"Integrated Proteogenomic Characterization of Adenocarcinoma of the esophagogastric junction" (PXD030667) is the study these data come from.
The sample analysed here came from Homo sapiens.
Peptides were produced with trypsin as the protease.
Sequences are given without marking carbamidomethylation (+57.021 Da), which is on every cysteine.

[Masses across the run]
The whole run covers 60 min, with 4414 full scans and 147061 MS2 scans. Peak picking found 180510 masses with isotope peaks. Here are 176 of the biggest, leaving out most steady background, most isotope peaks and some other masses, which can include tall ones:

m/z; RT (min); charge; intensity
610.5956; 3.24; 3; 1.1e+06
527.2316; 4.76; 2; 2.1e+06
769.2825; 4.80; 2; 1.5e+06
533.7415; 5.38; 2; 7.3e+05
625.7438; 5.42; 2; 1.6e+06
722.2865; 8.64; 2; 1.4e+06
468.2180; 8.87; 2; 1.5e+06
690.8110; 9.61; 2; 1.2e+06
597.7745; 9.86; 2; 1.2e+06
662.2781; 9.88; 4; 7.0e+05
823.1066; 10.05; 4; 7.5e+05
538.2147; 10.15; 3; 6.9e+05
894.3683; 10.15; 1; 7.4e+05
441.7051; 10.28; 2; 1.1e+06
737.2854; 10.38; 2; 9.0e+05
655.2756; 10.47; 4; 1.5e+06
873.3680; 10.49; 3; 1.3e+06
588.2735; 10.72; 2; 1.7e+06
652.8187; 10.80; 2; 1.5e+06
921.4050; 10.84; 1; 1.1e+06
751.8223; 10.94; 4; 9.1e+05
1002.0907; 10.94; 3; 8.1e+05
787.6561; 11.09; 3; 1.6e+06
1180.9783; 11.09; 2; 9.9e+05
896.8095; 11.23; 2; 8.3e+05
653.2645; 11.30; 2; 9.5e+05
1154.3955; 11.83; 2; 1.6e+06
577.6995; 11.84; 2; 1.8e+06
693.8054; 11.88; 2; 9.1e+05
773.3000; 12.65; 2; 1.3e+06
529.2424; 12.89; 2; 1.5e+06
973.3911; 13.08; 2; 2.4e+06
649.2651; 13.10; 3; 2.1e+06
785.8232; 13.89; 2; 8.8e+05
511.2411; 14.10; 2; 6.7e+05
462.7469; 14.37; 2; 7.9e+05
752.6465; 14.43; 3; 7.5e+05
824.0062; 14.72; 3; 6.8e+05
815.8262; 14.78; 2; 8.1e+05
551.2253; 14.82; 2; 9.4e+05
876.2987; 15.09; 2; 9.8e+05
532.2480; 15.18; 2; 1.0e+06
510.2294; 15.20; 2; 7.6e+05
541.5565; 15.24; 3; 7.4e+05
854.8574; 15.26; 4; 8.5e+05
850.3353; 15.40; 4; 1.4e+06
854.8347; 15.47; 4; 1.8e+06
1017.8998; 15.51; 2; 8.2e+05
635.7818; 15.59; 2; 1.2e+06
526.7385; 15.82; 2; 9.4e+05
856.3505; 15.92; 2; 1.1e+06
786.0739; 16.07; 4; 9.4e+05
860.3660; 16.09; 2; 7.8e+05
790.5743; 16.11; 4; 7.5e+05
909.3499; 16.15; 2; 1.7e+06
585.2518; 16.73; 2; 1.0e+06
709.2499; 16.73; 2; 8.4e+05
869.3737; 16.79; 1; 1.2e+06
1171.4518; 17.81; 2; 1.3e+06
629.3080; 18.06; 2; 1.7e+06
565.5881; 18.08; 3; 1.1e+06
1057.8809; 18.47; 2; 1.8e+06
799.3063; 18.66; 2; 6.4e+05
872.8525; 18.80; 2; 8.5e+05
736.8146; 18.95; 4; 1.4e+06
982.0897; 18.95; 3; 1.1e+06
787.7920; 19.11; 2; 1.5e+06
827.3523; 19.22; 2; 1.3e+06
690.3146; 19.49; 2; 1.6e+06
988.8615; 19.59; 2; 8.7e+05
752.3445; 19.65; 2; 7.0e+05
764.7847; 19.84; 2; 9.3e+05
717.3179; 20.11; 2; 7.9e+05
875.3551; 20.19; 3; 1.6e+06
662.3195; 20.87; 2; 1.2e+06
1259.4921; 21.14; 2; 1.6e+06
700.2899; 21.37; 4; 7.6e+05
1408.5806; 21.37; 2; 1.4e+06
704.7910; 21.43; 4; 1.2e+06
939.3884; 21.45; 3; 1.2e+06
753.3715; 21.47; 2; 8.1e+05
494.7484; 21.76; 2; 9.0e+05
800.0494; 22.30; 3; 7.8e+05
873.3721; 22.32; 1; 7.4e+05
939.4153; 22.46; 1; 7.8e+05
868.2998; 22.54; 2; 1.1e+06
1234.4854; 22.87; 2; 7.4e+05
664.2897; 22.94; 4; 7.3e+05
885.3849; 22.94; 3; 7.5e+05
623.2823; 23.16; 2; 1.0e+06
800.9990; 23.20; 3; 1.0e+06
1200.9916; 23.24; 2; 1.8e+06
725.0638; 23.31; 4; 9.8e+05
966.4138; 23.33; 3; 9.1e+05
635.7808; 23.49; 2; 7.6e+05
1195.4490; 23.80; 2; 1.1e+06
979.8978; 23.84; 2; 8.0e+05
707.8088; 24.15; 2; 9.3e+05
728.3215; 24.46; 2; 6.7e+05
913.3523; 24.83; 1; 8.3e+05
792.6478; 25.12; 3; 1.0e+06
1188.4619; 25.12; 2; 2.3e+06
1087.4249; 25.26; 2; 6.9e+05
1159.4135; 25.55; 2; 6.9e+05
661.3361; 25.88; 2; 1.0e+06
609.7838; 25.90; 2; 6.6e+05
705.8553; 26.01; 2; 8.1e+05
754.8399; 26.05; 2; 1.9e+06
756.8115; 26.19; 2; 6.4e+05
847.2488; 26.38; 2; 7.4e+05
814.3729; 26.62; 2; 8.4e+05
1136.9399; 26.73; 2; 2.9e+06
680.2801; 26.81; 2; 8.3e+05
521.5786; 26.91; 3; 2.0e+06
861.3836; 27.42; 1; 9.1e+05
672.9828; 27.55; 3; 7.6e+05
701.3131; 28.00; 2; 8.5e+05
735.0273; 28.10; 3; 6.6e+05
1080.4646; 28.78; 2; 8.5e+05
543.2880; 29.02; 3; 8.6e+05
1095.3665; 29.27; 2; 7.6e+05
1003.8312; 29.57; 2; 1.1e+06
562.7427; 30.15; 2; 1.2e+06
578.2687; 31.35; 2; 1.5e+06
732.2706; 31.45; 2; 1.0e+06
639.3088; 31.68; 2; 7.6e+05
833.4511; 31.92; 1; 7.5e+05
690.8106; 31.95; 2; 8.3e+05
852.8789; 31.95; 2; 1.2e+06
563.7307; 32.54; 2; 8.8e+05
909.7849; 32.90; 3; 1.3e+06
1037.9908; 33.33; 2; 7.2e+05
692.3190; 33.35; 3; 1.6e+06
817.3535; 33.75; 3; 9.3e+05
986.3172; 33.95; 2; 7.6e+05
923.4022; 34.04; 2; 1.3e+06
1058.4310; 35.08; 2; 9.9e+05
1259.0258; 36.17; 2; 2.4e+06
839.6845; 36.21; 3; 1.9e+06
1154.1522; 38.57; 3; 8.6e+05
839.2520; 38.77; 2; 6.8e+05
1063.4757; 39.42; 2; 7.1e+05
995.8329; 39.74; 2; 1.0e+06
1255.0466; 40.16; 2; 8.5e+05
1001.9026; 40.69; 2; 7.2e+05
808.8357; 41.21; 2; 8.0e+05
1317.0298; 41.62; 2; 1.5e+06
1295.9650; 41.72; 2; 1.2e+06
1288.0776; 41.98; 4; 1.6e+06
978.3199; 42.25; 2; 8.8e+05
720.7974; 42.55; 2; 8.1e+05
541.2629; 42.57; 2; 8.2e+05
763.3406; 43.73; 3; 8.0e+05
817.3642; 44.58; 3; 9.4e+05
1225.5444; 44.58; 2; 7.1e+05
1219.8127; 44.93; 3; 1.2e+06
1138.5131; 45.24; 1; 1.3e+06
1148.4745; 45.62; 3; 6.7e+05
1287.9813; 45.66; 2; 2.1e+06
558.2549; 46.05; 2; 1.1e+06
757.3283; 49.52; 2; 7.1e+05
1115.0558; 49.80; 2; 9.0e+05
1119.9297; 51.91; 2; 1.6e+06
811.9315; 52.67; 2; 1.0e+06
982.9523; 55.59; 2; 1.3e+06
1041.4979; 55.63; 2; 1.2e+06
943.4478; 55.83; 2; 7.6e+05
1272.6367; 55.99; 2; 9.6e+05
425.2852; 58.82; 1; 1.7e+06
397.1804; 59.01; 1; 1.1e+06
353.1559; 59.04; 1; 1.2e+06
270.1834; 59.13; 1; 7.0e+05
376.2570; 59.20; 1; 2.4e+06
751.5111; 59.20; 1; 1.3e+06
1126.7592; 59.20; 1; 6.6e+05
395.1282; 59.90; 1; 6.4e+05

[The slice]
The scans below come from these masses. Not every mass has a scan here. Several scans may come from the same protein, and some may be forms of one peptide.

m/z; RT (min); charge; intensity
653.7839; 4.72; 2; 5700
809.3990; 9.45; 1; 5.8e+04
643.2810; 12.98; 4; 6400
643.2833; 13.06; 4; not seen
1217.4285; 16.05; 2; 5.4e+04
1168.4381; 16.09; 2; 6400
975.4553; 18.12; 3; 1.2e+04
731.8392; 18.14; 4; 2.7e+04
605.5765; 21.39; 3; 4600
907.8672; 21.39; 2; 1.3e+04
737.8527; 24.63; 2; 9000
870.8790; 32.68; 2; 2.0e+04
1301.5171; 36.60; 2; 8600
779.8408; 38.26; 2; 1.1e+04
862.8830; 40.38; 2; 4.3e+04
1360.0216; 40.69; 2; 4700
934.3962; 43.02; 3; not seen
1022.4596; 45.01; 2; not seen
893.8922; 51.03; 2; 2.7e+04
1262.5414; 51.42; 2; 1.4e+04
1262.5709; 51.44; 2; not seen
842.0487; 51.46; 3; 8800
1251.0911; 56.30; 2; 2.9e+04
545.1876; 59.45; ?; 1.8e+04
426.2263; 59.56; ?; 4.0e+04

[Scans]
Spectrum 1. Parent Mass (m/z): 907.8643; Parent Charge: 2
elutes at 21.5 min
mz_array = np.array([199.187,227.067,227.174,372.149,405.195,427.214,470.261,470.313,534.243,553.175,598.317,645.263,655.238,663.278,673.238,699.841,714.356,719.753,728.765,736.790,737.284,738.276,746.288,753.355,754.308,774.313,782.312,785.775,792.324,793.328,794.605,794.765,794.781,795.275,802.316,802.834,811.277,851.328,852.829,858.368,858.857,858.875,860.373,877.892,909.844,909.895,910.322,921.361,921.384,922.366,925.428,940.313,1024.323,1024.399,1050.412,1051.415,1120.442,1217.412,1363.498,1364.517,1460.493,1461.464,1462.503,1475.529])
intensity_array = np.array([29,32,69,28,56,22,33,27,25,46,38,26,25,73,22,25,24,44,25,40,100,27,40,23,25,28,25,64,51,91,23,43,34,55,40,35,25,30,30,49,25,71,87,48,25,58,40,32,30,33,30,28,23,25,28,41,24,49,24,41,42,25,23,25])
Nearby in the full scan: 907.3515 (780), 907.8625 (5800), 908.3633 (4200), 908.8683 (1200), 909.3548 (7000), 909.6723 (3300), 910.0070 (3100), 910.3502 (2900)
Explained peaks: 227.174 -> b2+, 372.149 -> internal QDQ, 405.195 -> y3+, 470.261 -> b4+, 534.243 -> y4+, 598.317 -> b5+, 645.263 -> y5-H2O+, 663.278 -> y5+, 673.238 -> y10++, 774.313 -> y6-H2O+, 785.775 -> y12-H2O++, 792.324 -> y6+, 794.781 -> y12++, 851.328 -> y13++, 858.875 -> parent-H3PO4++, 921.361 -> y7+, 922.366 -> y7+ M+1, 925.428 -> b8-H3PO4+, 1050.412 -> y8+, 1217.412 -> y9+, 1460.493 -> y11+
Rank 1: LIQDQS[Phospho]EEEEEEEK, confident
From: ATP-binding cassette sub-family F member 1 (ABCF1, Q8NE71)

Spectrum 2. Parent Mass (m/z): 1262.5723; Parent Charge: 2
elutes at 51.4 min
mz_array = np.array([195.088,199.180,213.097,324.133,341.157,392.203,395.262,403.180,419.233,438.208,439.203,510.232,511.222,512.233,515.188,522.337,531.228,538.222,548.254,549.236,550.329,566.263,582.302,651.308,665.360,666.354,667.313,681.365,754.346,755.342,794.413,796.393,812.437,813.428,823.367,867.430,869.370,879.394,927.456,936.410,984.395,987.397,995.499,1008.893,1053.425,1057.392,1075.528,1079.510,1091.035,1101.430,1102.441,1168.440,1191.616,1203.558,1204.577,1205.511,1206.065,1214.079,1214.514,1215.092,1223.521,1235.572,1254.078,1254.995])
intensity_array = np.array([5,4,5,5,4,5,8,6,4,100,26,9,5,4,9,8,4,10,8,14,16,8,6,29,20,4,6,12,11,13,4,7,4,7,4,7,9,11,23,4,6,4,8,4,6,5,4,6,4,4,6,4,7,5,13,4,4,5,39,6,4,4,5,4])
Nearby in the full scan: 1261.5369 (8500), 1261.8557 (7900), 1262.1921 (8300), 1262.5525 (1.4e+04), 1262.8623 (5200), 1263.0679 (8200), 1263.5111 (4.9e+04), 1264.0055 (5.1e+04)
Explained peaks: 419.233 -> y3+, 510.232 -> a5+, 538.222 -> b5+, 582.302 -> y4+, 651.308 -> b6+, 681.365 -> y5+, 796.393 -> y6+, 867.430 -> y7+, 879.394 -> b8+, 995.499 -> y8+, 1079.510 -> b10+, 1191.616 -> y10+, 1235.572 -> b12-H3PO4+, 1254.078 -> parent-NH3++
Rank 1: LDDGHLNNSLSS[Phospho]PVQADVYFPR, leaning / LDDGHLNNSLS[Phospho]SPVQADVYFPR, doubtful
Positional isomers that this scan does not fully resolve.
From: Galectin-related protein (LGALSL, Q3ZCW2)

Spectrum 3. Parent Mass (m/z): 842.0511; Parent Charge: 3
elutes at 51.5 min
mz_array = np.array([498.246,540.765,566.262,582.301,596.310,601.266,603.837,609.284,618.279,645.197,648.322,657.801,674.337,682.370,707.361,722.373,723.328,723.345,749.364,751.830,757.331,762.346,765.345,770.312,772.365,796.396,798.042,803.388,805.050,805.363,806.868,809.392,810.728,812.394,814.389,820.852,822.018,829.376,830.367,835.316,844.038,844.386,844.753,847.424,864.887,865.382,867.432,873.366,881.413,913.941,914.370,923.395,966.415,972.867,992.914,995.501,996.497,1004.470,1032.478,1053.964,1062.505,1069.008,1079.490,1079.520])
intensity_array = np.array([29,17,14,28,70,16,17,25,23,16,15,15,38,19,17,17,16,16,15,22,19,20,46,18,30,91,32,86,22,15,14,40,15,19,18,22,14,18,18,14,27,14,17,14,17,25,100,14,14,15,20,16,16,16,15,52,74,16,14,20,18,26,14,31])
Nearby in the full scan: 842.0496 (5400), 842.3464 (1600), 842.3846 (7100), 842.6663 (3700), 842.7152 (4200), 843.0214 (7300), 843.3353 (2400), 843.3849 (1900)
Explained peaks: 498.246 -> y8++, 582.301 -> y4+, 596.310 -> y10++, 618.279 -> b12-H3PO4++, 674.337 -> y12-H3PO4++, 723.328 -> y12++, 765.345 -> b7+, 796.396 -> y6+, 809.392 -> parent-H3PO4+++, 814.389 -> y14-H2O++, 820.852 -> b15-NH3++, 829.376 -> b15++, 864.887 -> b16++, 865.382 -> b16++ M+1, 867.432 -> y7+, 966.415 -> b9+, 995.501 -> y8+, 1004.470 -> b19-H3PO4++, 1062.505 -> y18++, 1079.520 -> b10+
Rank 1: LDDGHLNNSLSS[Phospho]PVQADVYFPR, leaning / LDDGHLNNSLS[Phospho]SPVQADVYFPR, doubtful
Positional isomers that this scan does not fully resolve.
From: Galectin-related protein (LGALSL, Q3ZCW2)

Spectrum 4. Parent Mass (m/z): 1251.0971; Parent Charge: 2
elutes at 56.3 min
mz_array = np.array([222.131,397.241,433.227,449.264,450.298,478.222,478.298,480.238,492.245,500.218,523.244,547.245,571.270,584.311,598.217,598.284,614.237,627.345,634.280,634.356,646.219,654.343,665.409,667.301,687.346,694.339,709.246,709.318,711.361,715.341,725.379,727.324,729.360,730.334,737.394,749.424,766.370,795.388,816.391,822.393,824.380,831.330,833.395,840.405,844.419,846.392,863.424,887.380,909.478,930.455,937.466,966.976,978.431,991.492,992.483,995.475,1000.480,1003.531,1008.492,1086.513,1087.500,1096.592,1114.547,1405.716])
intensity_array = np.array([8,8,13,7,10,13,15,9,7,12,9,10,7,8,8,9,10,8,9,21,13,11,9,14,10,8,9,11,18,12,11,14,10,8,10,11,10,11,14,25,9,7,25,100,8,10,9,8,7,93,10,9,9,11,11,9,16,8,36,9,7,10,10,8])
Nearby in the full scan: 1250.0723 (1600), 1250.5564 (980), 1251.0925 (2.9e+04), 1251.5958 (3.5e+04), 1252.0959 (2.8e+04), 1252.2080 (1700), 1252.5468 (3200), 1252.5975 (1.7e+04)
Explained peaks: 397.241 -> internal PVLS, 478.298 -> internal PAPVL, 571.270 -> internal PADVST, 654.343 -> b6+, 694.339 -> b7-NH3+, 711.361 -> b7+, 822.393 -> b8-H2O+, 833.395 -> y8+, 840.405 -> b8+, 930.455 -> y9+, 937.466 -> b9+, 1008.492 -> b10+, 1086.513 -> y11-H3PO4+
Rank 1: ILDPNTGEPAPVLSS[Phospho]PPPADVSTF, tentative / ILDPNTGEPAPVLS[Phospho]SPPPADVSTF, doubtful
Positional isomers that this scan does not fully resolve.
From: Ran GTPase-activating protein 1 (RANGAP1, P46060)

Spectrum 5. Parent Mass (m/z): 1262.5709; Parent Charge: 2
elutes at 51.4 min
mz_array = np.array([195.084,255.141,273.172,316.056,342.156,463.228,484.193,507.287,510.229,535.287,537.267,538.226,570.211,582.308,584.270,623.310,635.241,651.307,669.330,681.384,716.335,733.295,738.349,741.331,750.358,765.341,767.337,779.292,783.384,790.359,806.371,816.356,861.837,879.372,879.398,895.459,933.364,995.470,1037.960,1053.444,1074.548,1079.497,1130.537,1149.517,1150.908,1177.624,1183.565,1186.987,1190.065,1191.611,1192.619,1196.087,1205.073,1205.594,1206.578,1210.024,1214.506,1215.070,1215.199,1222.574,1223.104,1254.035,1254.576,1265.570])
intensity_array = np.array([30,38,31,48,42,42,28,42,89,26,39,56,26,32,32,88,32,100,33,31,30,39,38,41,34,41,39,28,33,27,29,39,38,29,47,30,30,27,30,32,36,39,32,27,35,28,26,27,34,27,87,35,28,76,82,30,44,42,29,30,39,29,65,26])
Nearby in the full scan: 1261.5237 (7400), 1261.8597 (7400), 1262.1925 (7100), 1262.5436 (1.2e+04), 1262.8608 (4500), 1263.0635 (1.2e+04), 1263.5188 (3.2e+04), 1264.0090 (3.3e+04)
Explained peaks: 255.141 -> y2-NH3+, 510.229 -> a5+, 538.226 -> b5+, 582.308 -> y4+, 623.310 -> a6+, 651.307 -> b6+, 681.384 -> y5+, 716.335 -> b14-H3PO4++, 765.341 -> b7+, 879.398 -> b8+, 1053.444 -> b19++, 1079.497 -> b10+, 1149.517 -> b11-NH3+, 1191.611 -> y10+
Rank 1: LDDGHLNNSLSS[Phospho]PVQADVYFPR, leaning / LDDGHLNNSLS[Phospho]SPVQADVYFPR, doubtful / LDDGHLNNS[Phospho]LSSPVQADVYFPR, doubtful
Positional isomers that this scan does not fully resolve.
From: Galectin-related protein (LGALSL, Q3ZCW2)

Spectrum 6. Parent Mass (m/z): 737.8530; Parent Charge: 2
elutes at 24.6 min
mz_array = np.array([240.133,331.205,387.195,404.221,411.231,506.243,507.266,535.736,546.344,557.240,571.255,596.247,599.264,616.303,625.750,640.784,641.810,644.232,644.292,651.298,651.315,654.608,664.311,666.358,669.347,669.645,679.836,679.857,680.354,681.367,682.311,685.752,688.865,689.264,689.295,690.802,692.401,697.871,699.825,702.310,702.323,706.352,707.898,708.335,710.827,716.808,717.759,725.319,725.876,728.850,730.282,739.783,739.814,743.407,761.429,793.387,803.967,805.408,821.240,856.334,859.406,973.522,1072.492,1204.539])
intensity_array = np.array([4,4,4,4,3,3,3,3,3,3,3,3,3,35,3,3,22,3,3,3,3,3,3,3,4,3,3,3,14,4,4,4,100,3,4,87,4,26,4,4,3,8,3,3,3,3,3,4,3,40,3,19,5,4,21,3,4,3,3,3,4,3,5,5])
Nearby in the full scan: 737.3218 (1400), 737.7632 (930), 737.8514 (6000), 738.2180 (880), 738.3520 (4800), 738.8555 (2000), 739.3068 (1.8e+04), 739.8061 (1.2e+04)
Explained peaks: 387.195 -> y3-NH3+, 404.221 -> y3+, 546.344 -> b5-NH3+, 616.303 -> y5+, 651.298 -> y11-NH3++, 688.865 -> parent-H3PO4++, 692.401 -> b6+, 728.850 -> parent-H2O++, 761.429 -> b7-H3PO4+, 859.406 -> b7+, 973.522 -> b9-H3PO4+, 1204.539 -> y10-NH3+
Rank 1: RPLPVES[Phospho]PDTQR, fairly confident
From: Krueppel-like factor 3 (KLF3, P57682)

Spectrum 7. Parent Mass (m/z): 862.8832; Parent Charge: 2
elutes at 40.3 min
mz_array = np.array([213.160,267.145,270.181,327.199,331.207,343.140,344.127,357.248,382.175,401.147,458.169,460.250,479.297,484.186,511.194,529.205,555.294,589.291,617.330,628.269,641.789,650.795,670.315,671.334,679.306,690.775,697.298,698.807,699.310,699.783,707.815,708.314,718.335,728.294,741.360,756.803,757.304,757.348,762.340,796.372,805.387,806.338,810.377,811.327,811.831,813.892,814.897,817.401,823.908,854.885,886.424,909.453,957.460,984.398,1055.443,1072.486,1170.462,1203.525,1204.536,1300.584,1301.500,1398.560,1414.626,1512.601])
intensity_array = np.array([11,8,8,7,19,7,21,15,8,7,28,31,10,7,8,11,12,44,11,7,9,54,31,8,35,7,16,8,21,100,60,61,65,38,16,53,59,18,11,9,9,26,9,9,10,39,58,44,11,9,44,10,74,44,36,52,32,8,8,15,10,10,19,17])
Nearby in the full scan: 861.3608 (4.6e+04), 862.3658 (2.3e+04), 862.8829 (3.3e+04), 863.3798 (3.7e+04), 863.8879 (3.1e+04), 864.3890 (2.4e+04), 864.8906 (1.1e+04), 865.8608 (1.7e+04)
Explained peaks: 213.160 -> b2+, 270.181 -> b3+, 327.199 -> b4+, 331.207 -> y3+, 343.140 -> internal GGPM, 344.127 -> internal PMD, 401.147 -> internal GPMD, 460.250 -> y4+, 484.186 -> y8-NH3++, 555.294 -> b6+, 589.291 -> y5+, 650.795 -> y12-H3PO4++, 670.315 -> b7+, 679.306 -> y13-H3PO4++, 690.775 -> y12-H2O++, 699.783 -> y12++, 707.815 -> y14-H3PO4++, 708.314 -> y14-H3PO4++ M+1, 718.335 -> y6+, 728.294 -> y13++, 741.360 -> b8+, 756.803 -> y14++, 757.304 -> y14++ M+1, 757.348 -> y15-H3PO4++, 806.338 -> y15++, 810.377 -> b9-H3PO4+, 813.892 -> parent-H3PO4++, 817.401 -> y7+, 886.424 -> y8-H3PO4+, 909.453 -> b10-H3PO4+, 957.460 -> y9-H3PO4+, 984.398 -> y8+, 1055.443 -> y9+, 1072.486 -> y10-H3PO4+, 1170.462 -> y10+, 1203.525 -> y11-H3PO4+, 1204.536 -> y11-H3PO4+ M+1, 1300.584 -> y12-H3PO4+, 1301.500 -> y11+, 1398.560 -> y12+, 1414.626 -> y14-H3PO4+, 1512.601 -> y14+
Rank 1: LVGGPMDAS[Phospho]VEEEGVR, confident
From: Cystatin-C (CST3, P01034)

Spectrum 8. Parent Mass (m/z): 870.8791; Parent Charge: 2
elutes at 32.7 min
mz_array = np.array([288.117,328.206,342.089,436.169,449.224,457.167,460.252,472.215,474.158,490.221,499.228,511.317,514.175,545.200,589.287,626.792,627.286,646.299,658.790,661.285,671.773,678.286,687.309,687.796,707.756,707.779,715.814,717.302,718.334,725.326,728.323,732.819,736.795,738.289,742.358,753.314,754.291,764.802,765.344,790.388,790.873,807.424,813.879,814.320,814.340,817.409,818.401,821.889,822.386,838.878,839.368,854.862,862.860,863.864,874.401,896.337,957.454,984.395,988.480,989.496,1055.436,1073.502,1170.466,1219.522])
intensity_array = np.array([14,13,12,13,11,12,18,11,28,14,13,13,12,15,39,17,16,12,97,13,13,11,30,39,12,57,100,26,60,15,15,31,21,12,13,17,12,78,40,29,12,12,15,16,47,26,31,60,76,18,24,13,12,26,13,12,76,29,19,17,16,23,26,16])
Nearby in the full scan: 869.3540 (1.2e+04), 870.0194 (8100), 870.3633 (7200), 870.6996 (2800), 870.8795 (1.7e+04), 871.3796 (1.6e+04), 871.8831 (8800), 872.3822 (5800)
Compared with scan 7, this peptide measures about 15.99 Da heavier. Shared peaks include scan 7's y4+, y5+, y6+, y7+, y8+, y9+ and y10+. Moved by the same mass, divided by the ion's charge: that scan's y12++ to 707.779, y14++ to 764.802, y15++ to 814.340.
Explained peaks: 460.252 -> y4+, 589.287 -> y5+, 658.790 -> y12-H3PO4++, 687.309 -> y13-H3PO4++, 707.779 -> y12++, 715.814 -> y14-H3PO4++, 718.334 -> y6+, 764.802 -> y14++, 765.344 -> y15-H3PO4++, 814.340 -> y15++, 817.409 -> y7+, 821.889 -> parent-H3PO4++, 822.386 -> parent-H3PO4++ M+1, 838.878 -> parent-CH4SO++, 957.454 -> y9-H3PO4+, 984.395 -> y8+, 1055.436 -> y9+, 1170.466 -> y10+, 1219.522 -> y11-H3PO4+
Rank 1: LVGGPM[Oxidation]DAS[Phospho]VEEEGVR, confident
From: Cystatin-C (CST3, P01034)

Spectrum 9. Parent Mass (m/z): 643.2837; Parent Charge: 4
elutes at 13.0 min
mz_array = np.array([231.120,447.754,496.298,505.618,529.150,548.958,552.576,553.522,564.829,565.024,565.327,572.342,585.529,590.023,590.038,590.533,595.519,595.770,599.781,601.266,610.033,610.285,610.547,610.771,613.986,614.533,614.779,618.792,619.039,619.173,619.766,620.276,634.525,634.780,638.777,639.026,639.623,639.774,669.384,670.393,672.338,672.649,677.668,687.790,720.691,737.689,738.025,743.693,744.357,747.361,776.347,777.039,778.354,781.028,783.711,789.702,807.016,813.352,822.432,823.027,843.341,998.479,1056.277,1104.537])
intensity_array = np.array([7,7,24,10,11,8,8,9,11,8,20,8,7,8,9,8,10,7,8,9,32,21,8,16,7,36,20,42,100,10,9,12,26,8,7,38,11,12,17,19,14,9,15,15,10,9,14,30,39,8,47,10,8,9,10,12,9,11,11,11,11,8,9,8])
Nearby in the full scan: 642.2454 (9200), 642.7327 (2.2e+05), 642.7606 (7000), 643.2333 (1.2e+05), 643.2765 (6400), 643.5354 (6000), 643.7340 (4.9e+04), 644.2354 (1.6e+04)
Explained peaks: 496.298 -> y9++, 505.618 -> y13+++, 564.829 -> y10++, 572.342 -> y5+, 614.533 -> y20++++, 614.779 -> y20++++ M+1, 618.792 -> parent-H3PO4++++, 619.039 -> parent-H3PO4++++ M+1, 638.777 -> parent-H2O++++, 639.026 -> parent-NH3++++, 669.384 -> y6+, 677.668 -> y17+++, 720.691 -> y18+++, 776.347 -> y19+++, 822.432 -> y14++
Rank 1: DQS[Phospho]EEEEEEEKHPPKPAKPEK, tentative
From: ATP-binding cassette sub-family F member 1 (ABCF1, Q8NE71), if the peptide is right

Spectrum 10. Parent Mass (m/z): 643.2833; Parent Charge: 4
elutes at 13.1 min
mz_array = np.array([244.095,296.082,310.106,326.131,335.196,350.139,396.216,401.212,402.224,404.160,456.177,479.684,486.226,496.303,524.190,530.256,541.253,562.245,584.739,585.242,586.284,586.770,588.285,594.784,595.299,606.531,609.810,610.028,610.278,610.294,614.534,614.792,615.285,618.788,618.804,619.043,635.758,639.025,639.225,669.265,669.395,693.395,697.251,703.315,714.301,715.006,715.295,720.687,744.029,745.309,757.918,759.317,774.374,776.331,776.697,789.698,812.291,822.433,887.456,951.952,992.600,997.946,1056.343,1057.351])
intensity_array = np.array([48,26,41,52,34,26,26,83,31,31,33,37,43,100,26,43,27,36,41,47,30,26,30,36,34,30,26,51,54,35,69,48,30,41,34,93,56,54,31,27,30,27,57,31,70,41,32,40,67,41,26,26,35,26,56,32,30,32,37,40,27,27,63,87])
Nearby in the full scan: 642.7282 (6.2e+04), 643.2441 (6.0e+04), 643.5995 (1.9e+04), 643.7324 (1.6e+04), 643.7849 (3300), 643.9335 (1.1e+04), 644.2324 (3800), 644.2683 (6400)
Explained peaks: 244.095 -> b2+, 335.196 -> y6++, 496.303 -> y9++, 614.534 -> y20++++, 618.788 -> parent-H3PO4++++, 619.043 -> parent-H3PO4++++ M+1, 639.025 -> parent-NH3++++, 669.395 -> y6+, 693.395 -> y12++, 720.687 -> y18+++, 757.918 -> y13++, 822.433 -> y14++
Rank 1: DQS[Phospho]EEEEEEEKHPPKPAKPEK, leaning
From: ATP-binding cassette sub-family F member 1 (ABCF1, Q8NE71), if the peptide is right

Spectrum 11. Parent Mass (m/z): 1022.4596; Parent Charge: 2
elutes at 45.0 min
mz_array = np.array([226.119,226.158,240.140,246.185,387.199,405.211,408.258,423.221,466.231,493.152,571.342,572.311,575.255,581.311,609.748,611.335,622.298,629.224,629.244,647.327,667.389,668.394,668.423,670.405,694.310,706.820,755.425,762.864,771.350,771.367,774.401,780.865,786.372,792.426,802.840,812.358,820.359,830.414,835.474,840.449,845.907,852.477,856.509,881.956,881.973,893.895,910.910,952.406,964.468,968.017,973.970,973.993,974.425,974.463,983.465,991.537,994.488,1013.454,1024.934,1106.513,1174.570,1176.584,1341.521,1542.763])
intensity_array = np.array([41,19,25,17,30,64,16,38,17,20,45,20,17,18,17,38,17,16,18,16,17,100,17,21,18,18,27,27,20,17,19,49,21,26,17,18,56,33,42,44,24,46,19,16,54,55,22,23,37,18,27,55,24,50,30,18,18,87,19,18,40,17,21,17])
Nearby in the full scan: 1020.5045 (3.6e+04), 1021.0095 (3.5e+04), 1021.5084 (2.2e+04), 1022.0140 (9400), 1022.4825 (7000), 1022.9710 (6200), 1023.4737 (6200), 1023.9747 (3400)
Explained peaks: 387.199 -> b3-H2O+, 405.211 -> b3+, 423.221 -> internal PPVE, 571.342 -> y5+, 668.394 -> y6+, 755.425 -> y7+, 771.367 -> y14-H3PO4++, 820.359 -> y14++, 852.477 -> y8+, 893.895 -> y15++, 1013.454 -> parent-H2O++, 1106.513 -> y10+
Rank 1: EKFPEFCSS[Phospho]PSPPVEVK, leaning / EKFPEFCS[Phospho]SPSPPVEVK, doubtful
Positional isomers that this scan does not fully resolve.
From: Integrator complex subunit 3 (INTS3, Q68E01)

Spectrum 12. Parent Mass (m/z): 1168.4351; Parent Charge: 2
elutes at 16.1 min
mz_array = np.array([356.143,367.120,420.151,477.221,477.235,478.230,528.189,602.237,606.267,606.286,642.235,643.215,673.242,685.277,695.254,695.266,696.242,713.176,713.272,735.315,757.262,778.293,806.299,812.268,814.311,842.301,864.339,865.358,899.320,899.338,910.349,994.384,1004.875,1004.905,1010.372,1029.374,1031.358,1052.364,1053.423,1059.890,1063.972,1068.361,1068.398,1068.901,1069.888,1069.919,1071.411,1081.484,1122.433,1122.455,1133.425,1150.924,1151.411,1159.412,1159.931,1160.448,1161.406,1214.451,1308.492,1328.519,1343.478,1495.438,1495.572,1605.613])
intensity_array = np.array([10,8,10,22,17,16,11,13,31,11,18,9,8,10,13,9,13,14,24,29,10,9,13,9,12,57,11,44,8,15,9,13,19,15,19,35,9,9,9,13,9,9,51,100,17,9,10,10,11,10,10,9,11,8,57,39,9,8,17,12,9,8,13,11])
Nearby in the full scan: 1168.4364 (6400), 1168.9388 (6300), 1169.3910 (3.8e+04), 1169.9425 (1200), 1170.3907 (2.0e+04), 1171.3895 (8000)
Explained peaks: 477.235 -> y5+, 602.237 -> b6+, 606.267 -> y6+, 685.277 -> a7+, 695.266 -> b7-H2O+, 696.242 -> b7-NH3+, 713.272 -> b7+, 735.315 -> y7+, 814.311 -> a8+, 842.301 -> b8+, 864.339 -> y8+, 899.338 -> b9+, 1010.372 -> b10-H2O+, 1059.890 -> y20-NH3++, 1068.361 -> b11-NH3+, 1068.398 -> y20++, 1068.901 -> y20++ M+1, 1122.433 -> y10+, 1159.412 -> parent-H2O++, 1159.931 -> parent-NH3++, 1214.451 -> b12+, 1308.492 -> y12+, 1343.478 -> b13+, 1605.613 -> y15-H2O+
Rank 1: AEQGSEE[Dehydrated]EGEGEEEEEEGGESK, tentative / AEQGS[Dehydrated]EEEGEGEEEEEEGGESK, doubtful
Positional isomers that this scan does not fully resolve.
From: ATP-binding cassette sub-family F member 1 (ABCF1, Q8NE71), if the peptide is right

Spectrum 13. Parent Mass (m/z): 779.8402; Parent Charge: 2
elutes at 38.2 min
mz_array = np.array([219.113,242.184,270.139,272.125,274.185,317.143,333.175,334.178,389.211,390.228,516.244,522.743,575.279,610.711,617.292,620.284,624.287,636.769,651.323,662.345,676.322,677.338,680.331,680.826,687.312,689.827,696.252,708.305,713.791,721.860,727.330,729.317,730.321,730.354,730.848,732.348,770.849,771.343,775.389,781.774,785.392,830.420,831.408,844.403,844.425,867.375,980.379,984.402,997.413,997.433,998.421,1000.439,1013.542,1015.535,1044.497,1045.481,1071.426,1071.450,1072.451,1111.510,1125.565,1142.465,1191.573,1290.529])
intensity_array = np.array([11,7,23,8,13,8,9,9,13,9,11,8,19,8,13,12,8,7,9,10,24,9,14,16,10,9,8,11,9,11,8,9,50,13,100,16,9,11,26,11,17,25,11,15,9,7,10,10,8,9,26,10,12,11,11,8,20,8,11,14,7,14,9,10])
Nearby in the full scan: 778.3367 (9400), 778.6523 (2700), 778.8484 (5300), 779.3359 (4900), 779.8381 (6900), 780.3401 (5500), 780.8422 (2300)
Explained peaks: 219.113 -> internal AF, 274.185 -> y2+, 389.211 -> y3+, 516.244 -> internal PAFAE, 522.743 -> y10-H3PO4++, 575.279 -> y5+, 617.292 -> b6+, 676.322 -> y6+, 680.331 -> y13-H3PO4++, 680.826 -> y13-H3PO4++ M+1, 729.317 -> y13++, 730.848 -> parent-H3PO4++, 775.389 -> y7+, 844.403 -> y8-H3PO4+, 984.402 -> b9+, 1044.497 -> y10-H3PO4+, 1071.426 -> y9+, 1142.465 -> y10+
Rank 1: TPAFAES[Phospho]VTEGDVR, confident
From: Dihydrolipoyllysine-residue succinyltransferase component of 2-oxoglutarate dehydrogenase complex, mitochondrial (DLST, P36957)

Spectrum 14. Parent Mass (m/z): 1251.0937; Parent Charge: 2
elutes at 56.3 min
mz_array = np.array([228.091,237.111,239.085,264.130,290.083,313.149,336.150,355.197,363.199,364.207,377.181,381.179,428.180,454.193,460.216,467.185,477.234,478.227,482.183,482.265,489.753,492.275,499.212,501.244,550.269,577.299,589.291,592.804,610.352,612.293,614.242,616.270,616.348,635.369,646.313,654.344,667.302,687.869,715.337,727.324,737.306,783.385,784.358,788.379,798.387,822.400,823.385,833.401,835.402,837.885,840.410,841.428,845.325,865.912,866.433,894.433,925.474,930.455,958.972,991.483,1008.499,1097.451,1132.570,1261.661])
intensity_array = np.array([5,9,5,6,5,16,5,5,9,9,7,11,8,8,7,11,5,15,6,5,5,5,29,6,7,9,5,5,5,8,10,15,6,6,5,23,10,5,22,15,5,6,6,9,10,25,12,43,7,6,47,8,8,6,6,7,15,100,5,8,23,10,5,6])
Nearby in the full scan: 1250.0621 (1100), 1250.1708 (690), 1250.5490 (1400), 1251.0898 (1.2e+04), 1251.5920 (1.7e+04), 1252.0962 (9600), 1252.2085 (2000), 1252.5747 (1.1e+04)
Explained peaks: 313.149 -> internal PNT, 336.150 -> y3-H2O+, 363.199 -> internal PPPA, 381.179 -> internal PPAD, 428.180 -> internal DPNT, 478.227 -> internal PPPAD, 499.212 -> internal PNTGE, 577.299 -> internal PPPADV, 654.344 -> b6+, 822.400 -> b8-H2O+, 823.385 -> b8-NH3+, 833.401 -> y8+, 840.410 -> b8+, 930.455 -> y9+, 1008.499 -> b10+, 1097.451 -> y10+
Rank 1: ILDPNTGEPAPVLSS[Phospho]PPPADVSTF, leaning / ILDPNTGEPAPVLS[Phospho]SPPPADVSTF, doubtful
Positional isomers that this scan does not fully resolve.
From: Ran GTPase-activating protein 1 (RANGAP1, P46060)

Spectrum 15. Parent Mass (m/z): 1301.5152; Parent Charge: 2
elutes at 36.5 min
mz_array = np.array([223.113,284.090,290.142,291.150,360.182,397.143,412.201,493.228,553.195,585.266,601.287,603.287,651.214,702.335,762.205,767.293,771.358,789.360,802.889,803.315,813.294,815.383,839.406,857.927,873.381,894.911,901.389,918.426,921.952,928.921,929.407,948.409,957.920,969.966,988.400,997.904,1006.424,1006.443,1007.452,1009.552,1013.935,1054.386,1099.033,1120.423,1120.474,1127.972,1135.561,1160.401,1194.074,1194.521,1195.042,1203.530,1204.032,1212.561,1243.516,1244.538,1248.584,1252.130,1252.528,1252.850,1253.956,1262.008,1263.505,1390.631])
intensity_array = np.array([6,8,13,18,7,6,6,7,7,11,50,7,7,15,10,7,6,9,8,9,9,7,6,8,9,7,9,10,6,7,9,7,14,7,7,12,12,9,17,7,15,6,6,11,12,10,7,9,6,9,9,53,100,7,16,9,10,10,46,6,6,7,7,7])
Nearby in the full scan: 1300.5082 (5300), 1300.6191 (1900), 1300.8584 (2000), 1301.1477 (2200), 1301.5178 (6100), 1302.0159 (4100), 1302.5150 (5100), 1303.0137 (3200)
Explained peaks: 290.142 -> y2+, 493.228 -> b4+, 601.287 -> y5+, 702.335 -> y6+, 771.358 -> y7-H2O+, 789.360 -> y7+, 901.389 -> y8-NH3+, 918.426 -> y8+, 988.400 -> y9-NH3+, 1006.424 -> y18-H3PO4++, 1120.474 -> y10+, 1248.584 -> y11+, 1252.528 -> parent-H3PO4++
Rank 1: SYLEGS[Phospho]S[Phospho]DNQLKDSESTPVDDR, tentative / S[Phospho]YLEGSS[Phospho]DNQLKDSESTPVDDR, doubtful / SYLEGSSDNQLKDS[Phospho]ES[Phospho]TPVDDR, doubtful / S[Phospho]YLEGS[Phospho]SDNQLKDSESTPVDDR, doubtful
Positional isomers that this scan does not fully resolve.
From: Probable ATP-dependent RNA helicase DDX20 (DDX20, Q9UHI6), if the peptide is right

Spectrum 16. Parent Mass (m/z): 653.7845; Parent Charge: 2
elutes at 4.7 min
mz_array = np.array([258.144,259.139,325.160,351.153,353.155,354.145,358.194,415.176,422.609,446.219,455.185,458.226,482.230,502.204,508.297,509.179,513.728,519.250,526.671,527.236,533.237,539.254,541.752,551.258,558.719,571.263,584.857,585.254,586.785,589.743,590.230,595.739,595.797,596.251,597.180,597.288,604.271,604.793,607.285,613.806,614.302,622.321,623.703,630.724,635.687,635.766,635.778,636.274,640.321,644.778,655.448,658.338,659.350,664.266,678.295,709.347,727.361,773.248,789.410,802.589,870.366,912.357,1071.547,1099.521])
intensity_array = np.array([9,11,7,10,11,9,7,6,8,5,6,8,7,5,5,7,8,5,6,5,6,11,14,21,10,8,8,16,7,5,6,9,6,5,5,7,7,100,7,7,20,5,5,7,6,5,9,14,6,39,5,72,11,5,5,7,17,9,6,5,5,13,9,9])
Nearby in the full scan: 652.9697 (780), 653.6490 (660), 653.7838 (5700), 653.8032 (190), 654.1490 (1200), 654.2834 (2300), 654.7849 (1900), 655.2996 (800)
Explained peaks: 258.144 -> y2-H2O+, 354.145 -> b3+, 446.219 -> y4-H2O+, 482.230 -> b4+, 533.237 -> y9-NH3++, 541.752 -> y9++, 551.258 -> b5-H3PO4+, 585.254 -> y10++, 604.793 -> parent-H3PO4++, 640.321 -> y6-H2O+, 644.778 -> parent-H2O++, 658.338 -> y6+, 727.361 -> y7-H3PO4+, 912.357 -> b8-H2O+, 1071.547 -> y10-H3PO4+
Rank 1: HSEKS[Phospho]PPSTEK, confident
From: Isoform 2 of UPF0547 protein C16orf87 (C16orf87, Q6PH81-2)

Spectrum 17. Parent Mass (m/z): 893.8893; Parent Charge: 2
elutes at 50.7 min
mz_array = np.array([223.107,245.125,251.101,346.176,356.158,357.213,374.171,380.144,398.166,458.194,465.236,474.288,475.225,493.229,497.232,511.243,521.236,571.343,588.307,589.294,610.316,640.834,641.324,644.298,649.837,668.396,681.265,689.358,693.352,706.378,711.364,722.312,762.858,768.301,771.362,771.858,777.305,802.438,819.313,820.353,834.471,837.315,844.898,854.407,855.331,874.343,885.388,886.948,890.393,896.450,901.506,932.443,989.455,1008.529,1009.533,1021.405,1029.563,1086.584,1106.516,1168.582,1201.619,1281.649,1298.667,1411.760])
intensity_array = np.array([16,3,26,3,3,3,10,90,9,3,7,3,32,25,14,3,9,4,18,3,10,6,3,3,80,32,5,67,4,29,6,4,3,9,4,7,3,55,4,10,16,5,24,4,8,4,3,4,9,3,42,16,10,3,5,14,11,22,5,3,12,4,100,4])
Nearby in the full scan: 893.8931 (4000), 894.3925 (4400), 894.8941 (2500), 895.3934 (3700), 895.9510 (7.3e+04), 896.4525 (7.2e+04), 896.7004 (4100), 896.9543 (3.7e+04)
Explained peaks: 245.125 -> b2+, 346.176 -> a3+, 356.158 -> b3-H2O+, 357.213 -> y3-H2O+, 374.171 -> b3+, 474.288 -> y4+, 521.236 -> b4+, 571.343 -> y5+, 668.396 -> y6+, 681.265 -> b5+, 768.301 -> b6+, 771.362 -> y14-H3PO4++, 771.858 -> y14-H3PO4++ M+1, 820.353 -> y14++, 834.471 -> y8-H3PO4+, 837.315 -> b7-H2O+, 844.898 -> parent-H3PO4++, 855.331 -> b7+, 885.388 -> parent-NH3++, 932.443 -> y8+, 1008.529 -> y10-H3PO4+, 1021.405 -> b9-H3PO4+, 1106.516 -> y10+
Rank 1: FPEFCSSPS[Phospho]PPVEVK, confident
From: Integrator complex subunit 3 (INTS3, Q68E01)

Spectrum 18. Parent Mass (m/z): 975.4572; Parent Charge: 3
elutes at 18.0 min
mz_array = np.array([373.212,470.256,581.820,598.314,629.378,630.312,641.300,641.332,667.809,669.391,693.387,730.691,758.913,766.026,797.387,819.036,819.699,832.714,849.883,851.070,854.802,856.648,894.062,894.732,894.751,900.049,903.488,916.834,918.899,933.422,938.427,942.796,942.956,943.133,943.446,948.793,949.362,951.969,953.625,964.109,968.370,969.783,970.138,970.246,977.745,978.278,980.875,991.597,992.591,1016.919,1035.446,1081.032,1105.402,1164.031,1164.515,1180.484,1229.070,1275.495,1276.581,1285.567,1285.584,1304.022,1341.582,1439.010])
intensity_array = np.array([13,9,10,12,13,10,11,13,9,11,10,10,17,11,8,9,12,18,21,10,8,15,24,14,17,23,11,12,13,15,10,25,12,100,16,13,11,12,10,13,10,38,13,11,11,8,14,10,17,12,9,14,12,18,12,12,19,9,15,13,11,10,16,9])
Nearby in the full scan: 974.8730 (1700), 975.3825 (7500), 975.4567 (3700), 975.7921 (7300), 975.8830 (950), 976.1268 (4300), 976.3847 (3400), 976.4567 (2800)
Explained peaks: 373.212 -> y3+, 470.256 -> b4+, 598.314 -> b5+, 669.391 -> y6+, 693.387 -> y12++, 849.883 -> b14-H3PO4++, 942.796 -> parent-H3PO4+++, 942.956 -> y16-NH3++, 969.783 -> parent-NH3+++, 991.597 -> y9+, 1164.031 -> y19++, 1276.581 -> b21++, 1285.567 -> y21++
Rank 1: LIQDQS[Phospho]EEEEEEEKHPPKPAKPEK, leaning
From: ATP-binding cassette sub-family F member 1 (ABCF1, Q8NE71), if the peptide is right

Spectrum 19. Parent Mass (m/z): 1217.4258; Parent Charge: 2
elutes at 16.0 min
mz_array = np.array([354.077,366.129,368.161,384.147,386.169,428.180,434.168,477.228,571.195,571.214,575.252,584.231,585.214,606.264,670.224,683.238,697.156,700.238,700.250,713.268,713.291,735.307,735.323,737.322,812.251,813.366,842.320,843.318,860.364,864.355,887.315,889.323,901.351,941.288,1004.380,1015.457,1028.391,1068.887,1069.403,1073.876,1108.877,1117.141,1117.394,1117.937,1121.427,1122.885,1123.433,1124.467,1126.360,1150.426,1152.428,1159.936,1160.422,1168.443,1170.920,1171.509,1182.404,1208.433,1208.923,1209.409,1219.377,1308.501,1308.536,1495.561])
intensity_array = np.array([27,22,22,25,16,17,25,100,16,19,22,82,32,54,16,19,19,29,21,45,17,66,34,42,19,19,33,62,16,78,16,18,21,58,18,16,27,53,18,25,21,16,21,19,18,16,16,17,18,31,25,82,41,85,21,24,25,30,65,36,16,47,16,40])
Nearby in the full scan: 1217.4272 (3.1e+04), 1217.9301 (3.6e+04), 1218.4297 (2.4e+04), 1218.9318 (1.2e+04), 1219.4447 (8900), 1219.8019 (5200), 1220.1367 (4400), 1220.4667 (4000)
Explained peaks: 368.161 -> b4-H2O+, 386.169 -> b4+, 477.228 -> y5+, 584.231 -> b6-H3PO4+, 606.264 -> y6+, 713.268 -> b7-H3PO4+, 735.323 -> y7+, 842.320 -> b8-H3PO4+, 864.355 -> y8+, 1004.380 -> y19-H3PO4++, 1028.391 -> b10-H3PO4+, 1108.877 -> y20-NH3++, 1117.394 -> y20++, 1126.360 -> b10+, 1168.443 -> parent-H3PO4++, 1208.433 -> parent-H2O++, 1208.923 -> parent-NH3++, 1308.501 -> y12+
Rank 1: AEQGS[Phospho]EEEGEGEEEEEEGGESK, confident
From: ATP-binding cassette sub-family F member 1 (ABCF1, Q8NE71)

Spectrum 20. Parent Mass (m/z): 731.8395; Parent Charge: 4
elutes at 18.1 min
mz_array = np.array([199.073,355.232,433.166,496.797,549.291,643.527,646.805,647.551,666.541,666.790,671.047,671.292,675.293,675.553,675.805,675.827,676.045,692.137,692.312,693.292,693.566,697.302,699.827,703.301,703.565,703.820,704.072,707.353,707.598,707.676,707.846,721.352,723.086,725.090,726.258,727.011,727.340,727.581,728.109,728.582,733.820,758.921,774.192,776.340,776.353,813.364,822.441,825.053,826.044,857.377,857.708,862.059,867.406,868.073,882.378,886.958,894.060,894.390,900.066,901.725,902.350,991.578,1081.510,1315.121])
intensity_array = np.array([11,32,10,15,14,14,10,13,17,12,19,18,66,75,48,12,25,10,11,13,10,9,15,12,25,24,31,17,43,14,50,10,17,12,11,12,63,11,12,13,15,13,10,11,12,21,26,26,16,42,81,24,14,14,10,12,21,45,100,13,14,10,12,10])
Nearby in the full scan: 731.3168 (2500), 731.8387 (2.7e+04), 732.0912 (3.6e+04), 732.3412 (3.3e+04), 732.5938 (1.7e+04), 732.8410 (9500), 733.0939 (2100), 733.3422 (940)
Explained peaks: none
Rank 1: unidentified

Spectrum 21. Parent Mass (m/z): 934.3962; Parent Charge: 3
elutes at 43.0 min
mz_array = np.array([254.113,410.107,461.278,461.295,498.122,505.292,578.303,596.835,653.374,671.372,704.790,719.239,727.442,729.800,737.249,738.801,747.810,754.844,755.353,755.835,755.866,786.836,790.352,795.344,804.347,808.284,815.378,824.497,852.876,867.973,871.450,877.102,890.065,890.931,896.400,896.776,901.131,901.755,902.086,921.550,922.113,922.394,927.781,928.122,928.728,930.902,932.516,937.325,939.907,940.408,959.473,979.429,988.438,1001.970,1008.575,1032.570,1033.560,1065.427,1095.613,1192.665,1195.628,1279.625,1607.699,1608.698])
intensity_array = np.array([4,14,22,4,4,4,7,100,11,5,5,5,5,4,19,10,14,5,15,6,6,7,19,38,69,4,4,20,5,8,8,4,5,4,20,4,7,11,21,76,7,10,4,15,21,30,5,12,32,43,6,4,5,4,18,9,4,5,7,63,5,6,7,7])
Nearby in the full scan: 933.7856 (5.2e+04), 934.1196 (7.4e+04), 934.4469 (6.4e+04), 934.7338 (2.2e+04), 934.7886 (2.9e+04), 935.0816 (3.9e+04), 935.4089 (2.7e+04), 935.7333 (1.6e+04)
Explained peaks: 578.303 -> y12++, 754.844 -> y14++, 790.352 -> y15++, 896.400 -> y18-NH3++, 901.755 -> parent-H3PO4+++, 902.086 -> parent-H3PO4+++ M+1, 928.728 -> parent-NH3+++, 959.473 -> y10+, 1001.970 -> y20++
Rank 1: DAPERDDPPASAAWS[Phospho]PVQADVSSAGPK, tentative
From: Protein transport protein Sec16B (SEC16B, Q96JE7), if the peptide is right

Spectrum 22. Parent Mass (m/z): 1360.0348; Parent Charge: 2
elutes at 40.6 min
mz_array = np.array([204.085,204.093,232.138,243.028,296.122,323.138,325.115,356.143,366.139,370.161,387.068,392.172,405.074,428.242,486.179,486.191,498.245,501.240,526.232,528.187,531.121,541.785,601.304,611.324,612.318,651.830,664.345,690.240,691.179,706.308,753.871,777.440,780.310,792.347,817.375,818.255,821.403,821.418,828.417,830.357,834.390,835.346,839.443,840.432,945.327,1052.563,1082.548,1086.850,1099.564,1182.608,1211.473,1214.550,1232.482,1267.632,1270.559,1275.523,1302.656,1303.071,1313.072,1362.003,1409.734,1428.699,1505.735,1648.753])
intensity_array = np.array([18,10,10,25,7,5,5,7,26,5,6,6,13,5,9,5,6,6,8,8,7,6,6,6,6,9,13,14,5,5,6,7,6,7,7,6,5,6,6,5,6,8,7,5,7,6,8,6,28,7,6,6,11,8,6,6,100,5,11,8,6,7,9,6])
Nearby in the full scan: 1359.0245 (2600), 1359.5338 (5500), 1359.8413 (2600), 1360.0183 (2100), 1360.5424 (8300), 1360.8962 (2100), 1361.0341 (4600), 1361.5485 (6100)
Explained peaks: none
Rank 1: not identified

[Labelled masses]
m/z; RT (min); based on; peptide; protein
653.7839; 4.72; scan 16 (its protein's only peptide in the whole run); HSEKS[Phospho]PPSTEK; C16orf87 (rests on one peptide)
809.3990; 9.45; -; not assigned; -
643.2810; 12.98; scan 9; DQS[Phospho]EEEEEEEKHPPKPAKPEK (only a guess); ABCF1, if the peptide is right
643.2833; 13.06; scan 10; DQS[Phospho]EEEEEEEKHPPKPAKPEK (uncertain); ABCF1, if the peptide is right
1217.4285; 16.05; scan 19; AEQGS[Phospho]EEEGEGEEEEEEGGESK; ABCF1
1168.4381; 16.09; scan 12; AEQGSEE[Dehydrated]EGEGEEEEEEGGESK (uncertain); ABCF1, if the peptide is right
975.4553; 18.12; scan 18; LIQDQS[Phospho]EEEEEEEKHPPKPAKPEK (uncertain); ABCF1, if the peptide is right
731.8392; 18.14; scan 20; not assigned; -
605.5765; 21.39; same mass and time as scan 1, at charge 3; LIQDQS[Phospho]EEEEEEEK; ABCF1
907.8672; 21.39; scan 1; LIQDQS[Phospho]EEEEEEEK; ABCF1
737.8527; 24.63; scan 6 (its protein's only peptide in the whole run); RPLPVES[Phospho]PDTQR; KLF3 (rests on one peptide)
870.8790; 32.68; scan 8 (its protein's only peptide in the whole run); LVGGPM[Oxidation]DAS[Phospho]VEEEGVR; CST3 (rests on one peptide)
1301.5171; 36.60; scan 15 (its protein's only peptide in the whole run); SYLEGS[Phospho]S[Phospho]DNQLKDSESTPVDDR (only a guess); DDX20, if the peptide is right (rests on one peptide)
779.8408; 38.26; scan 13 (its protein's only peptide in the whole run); TPAFAES[Phospho]VTEGDVR; DLST (rests on one peptide)
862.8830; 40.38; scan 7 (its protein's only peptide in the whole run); LVGGPMDAS[Phospho]VEEEGVR; CST3 (rests on one peptide)
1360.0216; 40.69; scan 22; not assigned; -
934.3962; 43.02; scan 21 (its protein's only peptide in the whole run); DAPERDDPPASAAWS[Phospho]PVQADVSSAGPK (uncertain); SEC16B, if the peptide is right (rests on one peptide)
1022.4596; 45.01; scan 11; EKFPEFCSS[Phospho]PSPPVEVK (site uncertain); INTS3
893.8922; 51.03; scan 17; FPEFCSSPS[Phospho]PPVEVK; INTS3
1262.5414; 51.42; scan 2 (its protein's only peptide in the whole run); LDDGHLNNSLSS[Phospho]PVQADVYFPR (site uncertain); LGALSL (rests on one peptide)
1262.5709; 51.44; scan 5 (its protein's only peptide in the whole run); LDDGHLNNSLSS[Phospho]PVQADVYFPR (site uncertain); LGALSL (rests on one peptide)
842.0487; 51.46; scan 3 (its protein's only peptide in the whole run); LDDGHLNNSLSS[Phospho]PVQADVYFPR (site uncertain); LGALSL (rests on one peptide)
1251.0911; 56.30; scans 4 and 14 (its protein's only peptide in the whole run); ILDPNTGEPAPVLSS[Phospho]PPPADVSTF (site uncertain); RANGAP1 (rests on one peptide)
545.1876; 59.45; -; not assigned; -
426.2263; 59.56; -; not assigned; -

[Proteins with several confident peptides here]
- Scans 1 and 19: 2 peptides of ATP-binding cassette sub-family F member 1 (ABCF1, Q8NE71). These scans cover residues 135-148 and 224-245 of its 845 residues. Scans 9, 10, 12 and 18 may belong here too.
- Scans 11 and 17: 2 peptides of Integrator complex subunit 3 (INTS3, Q68E01). These scans cover residues 492-508 of its 1043 residues.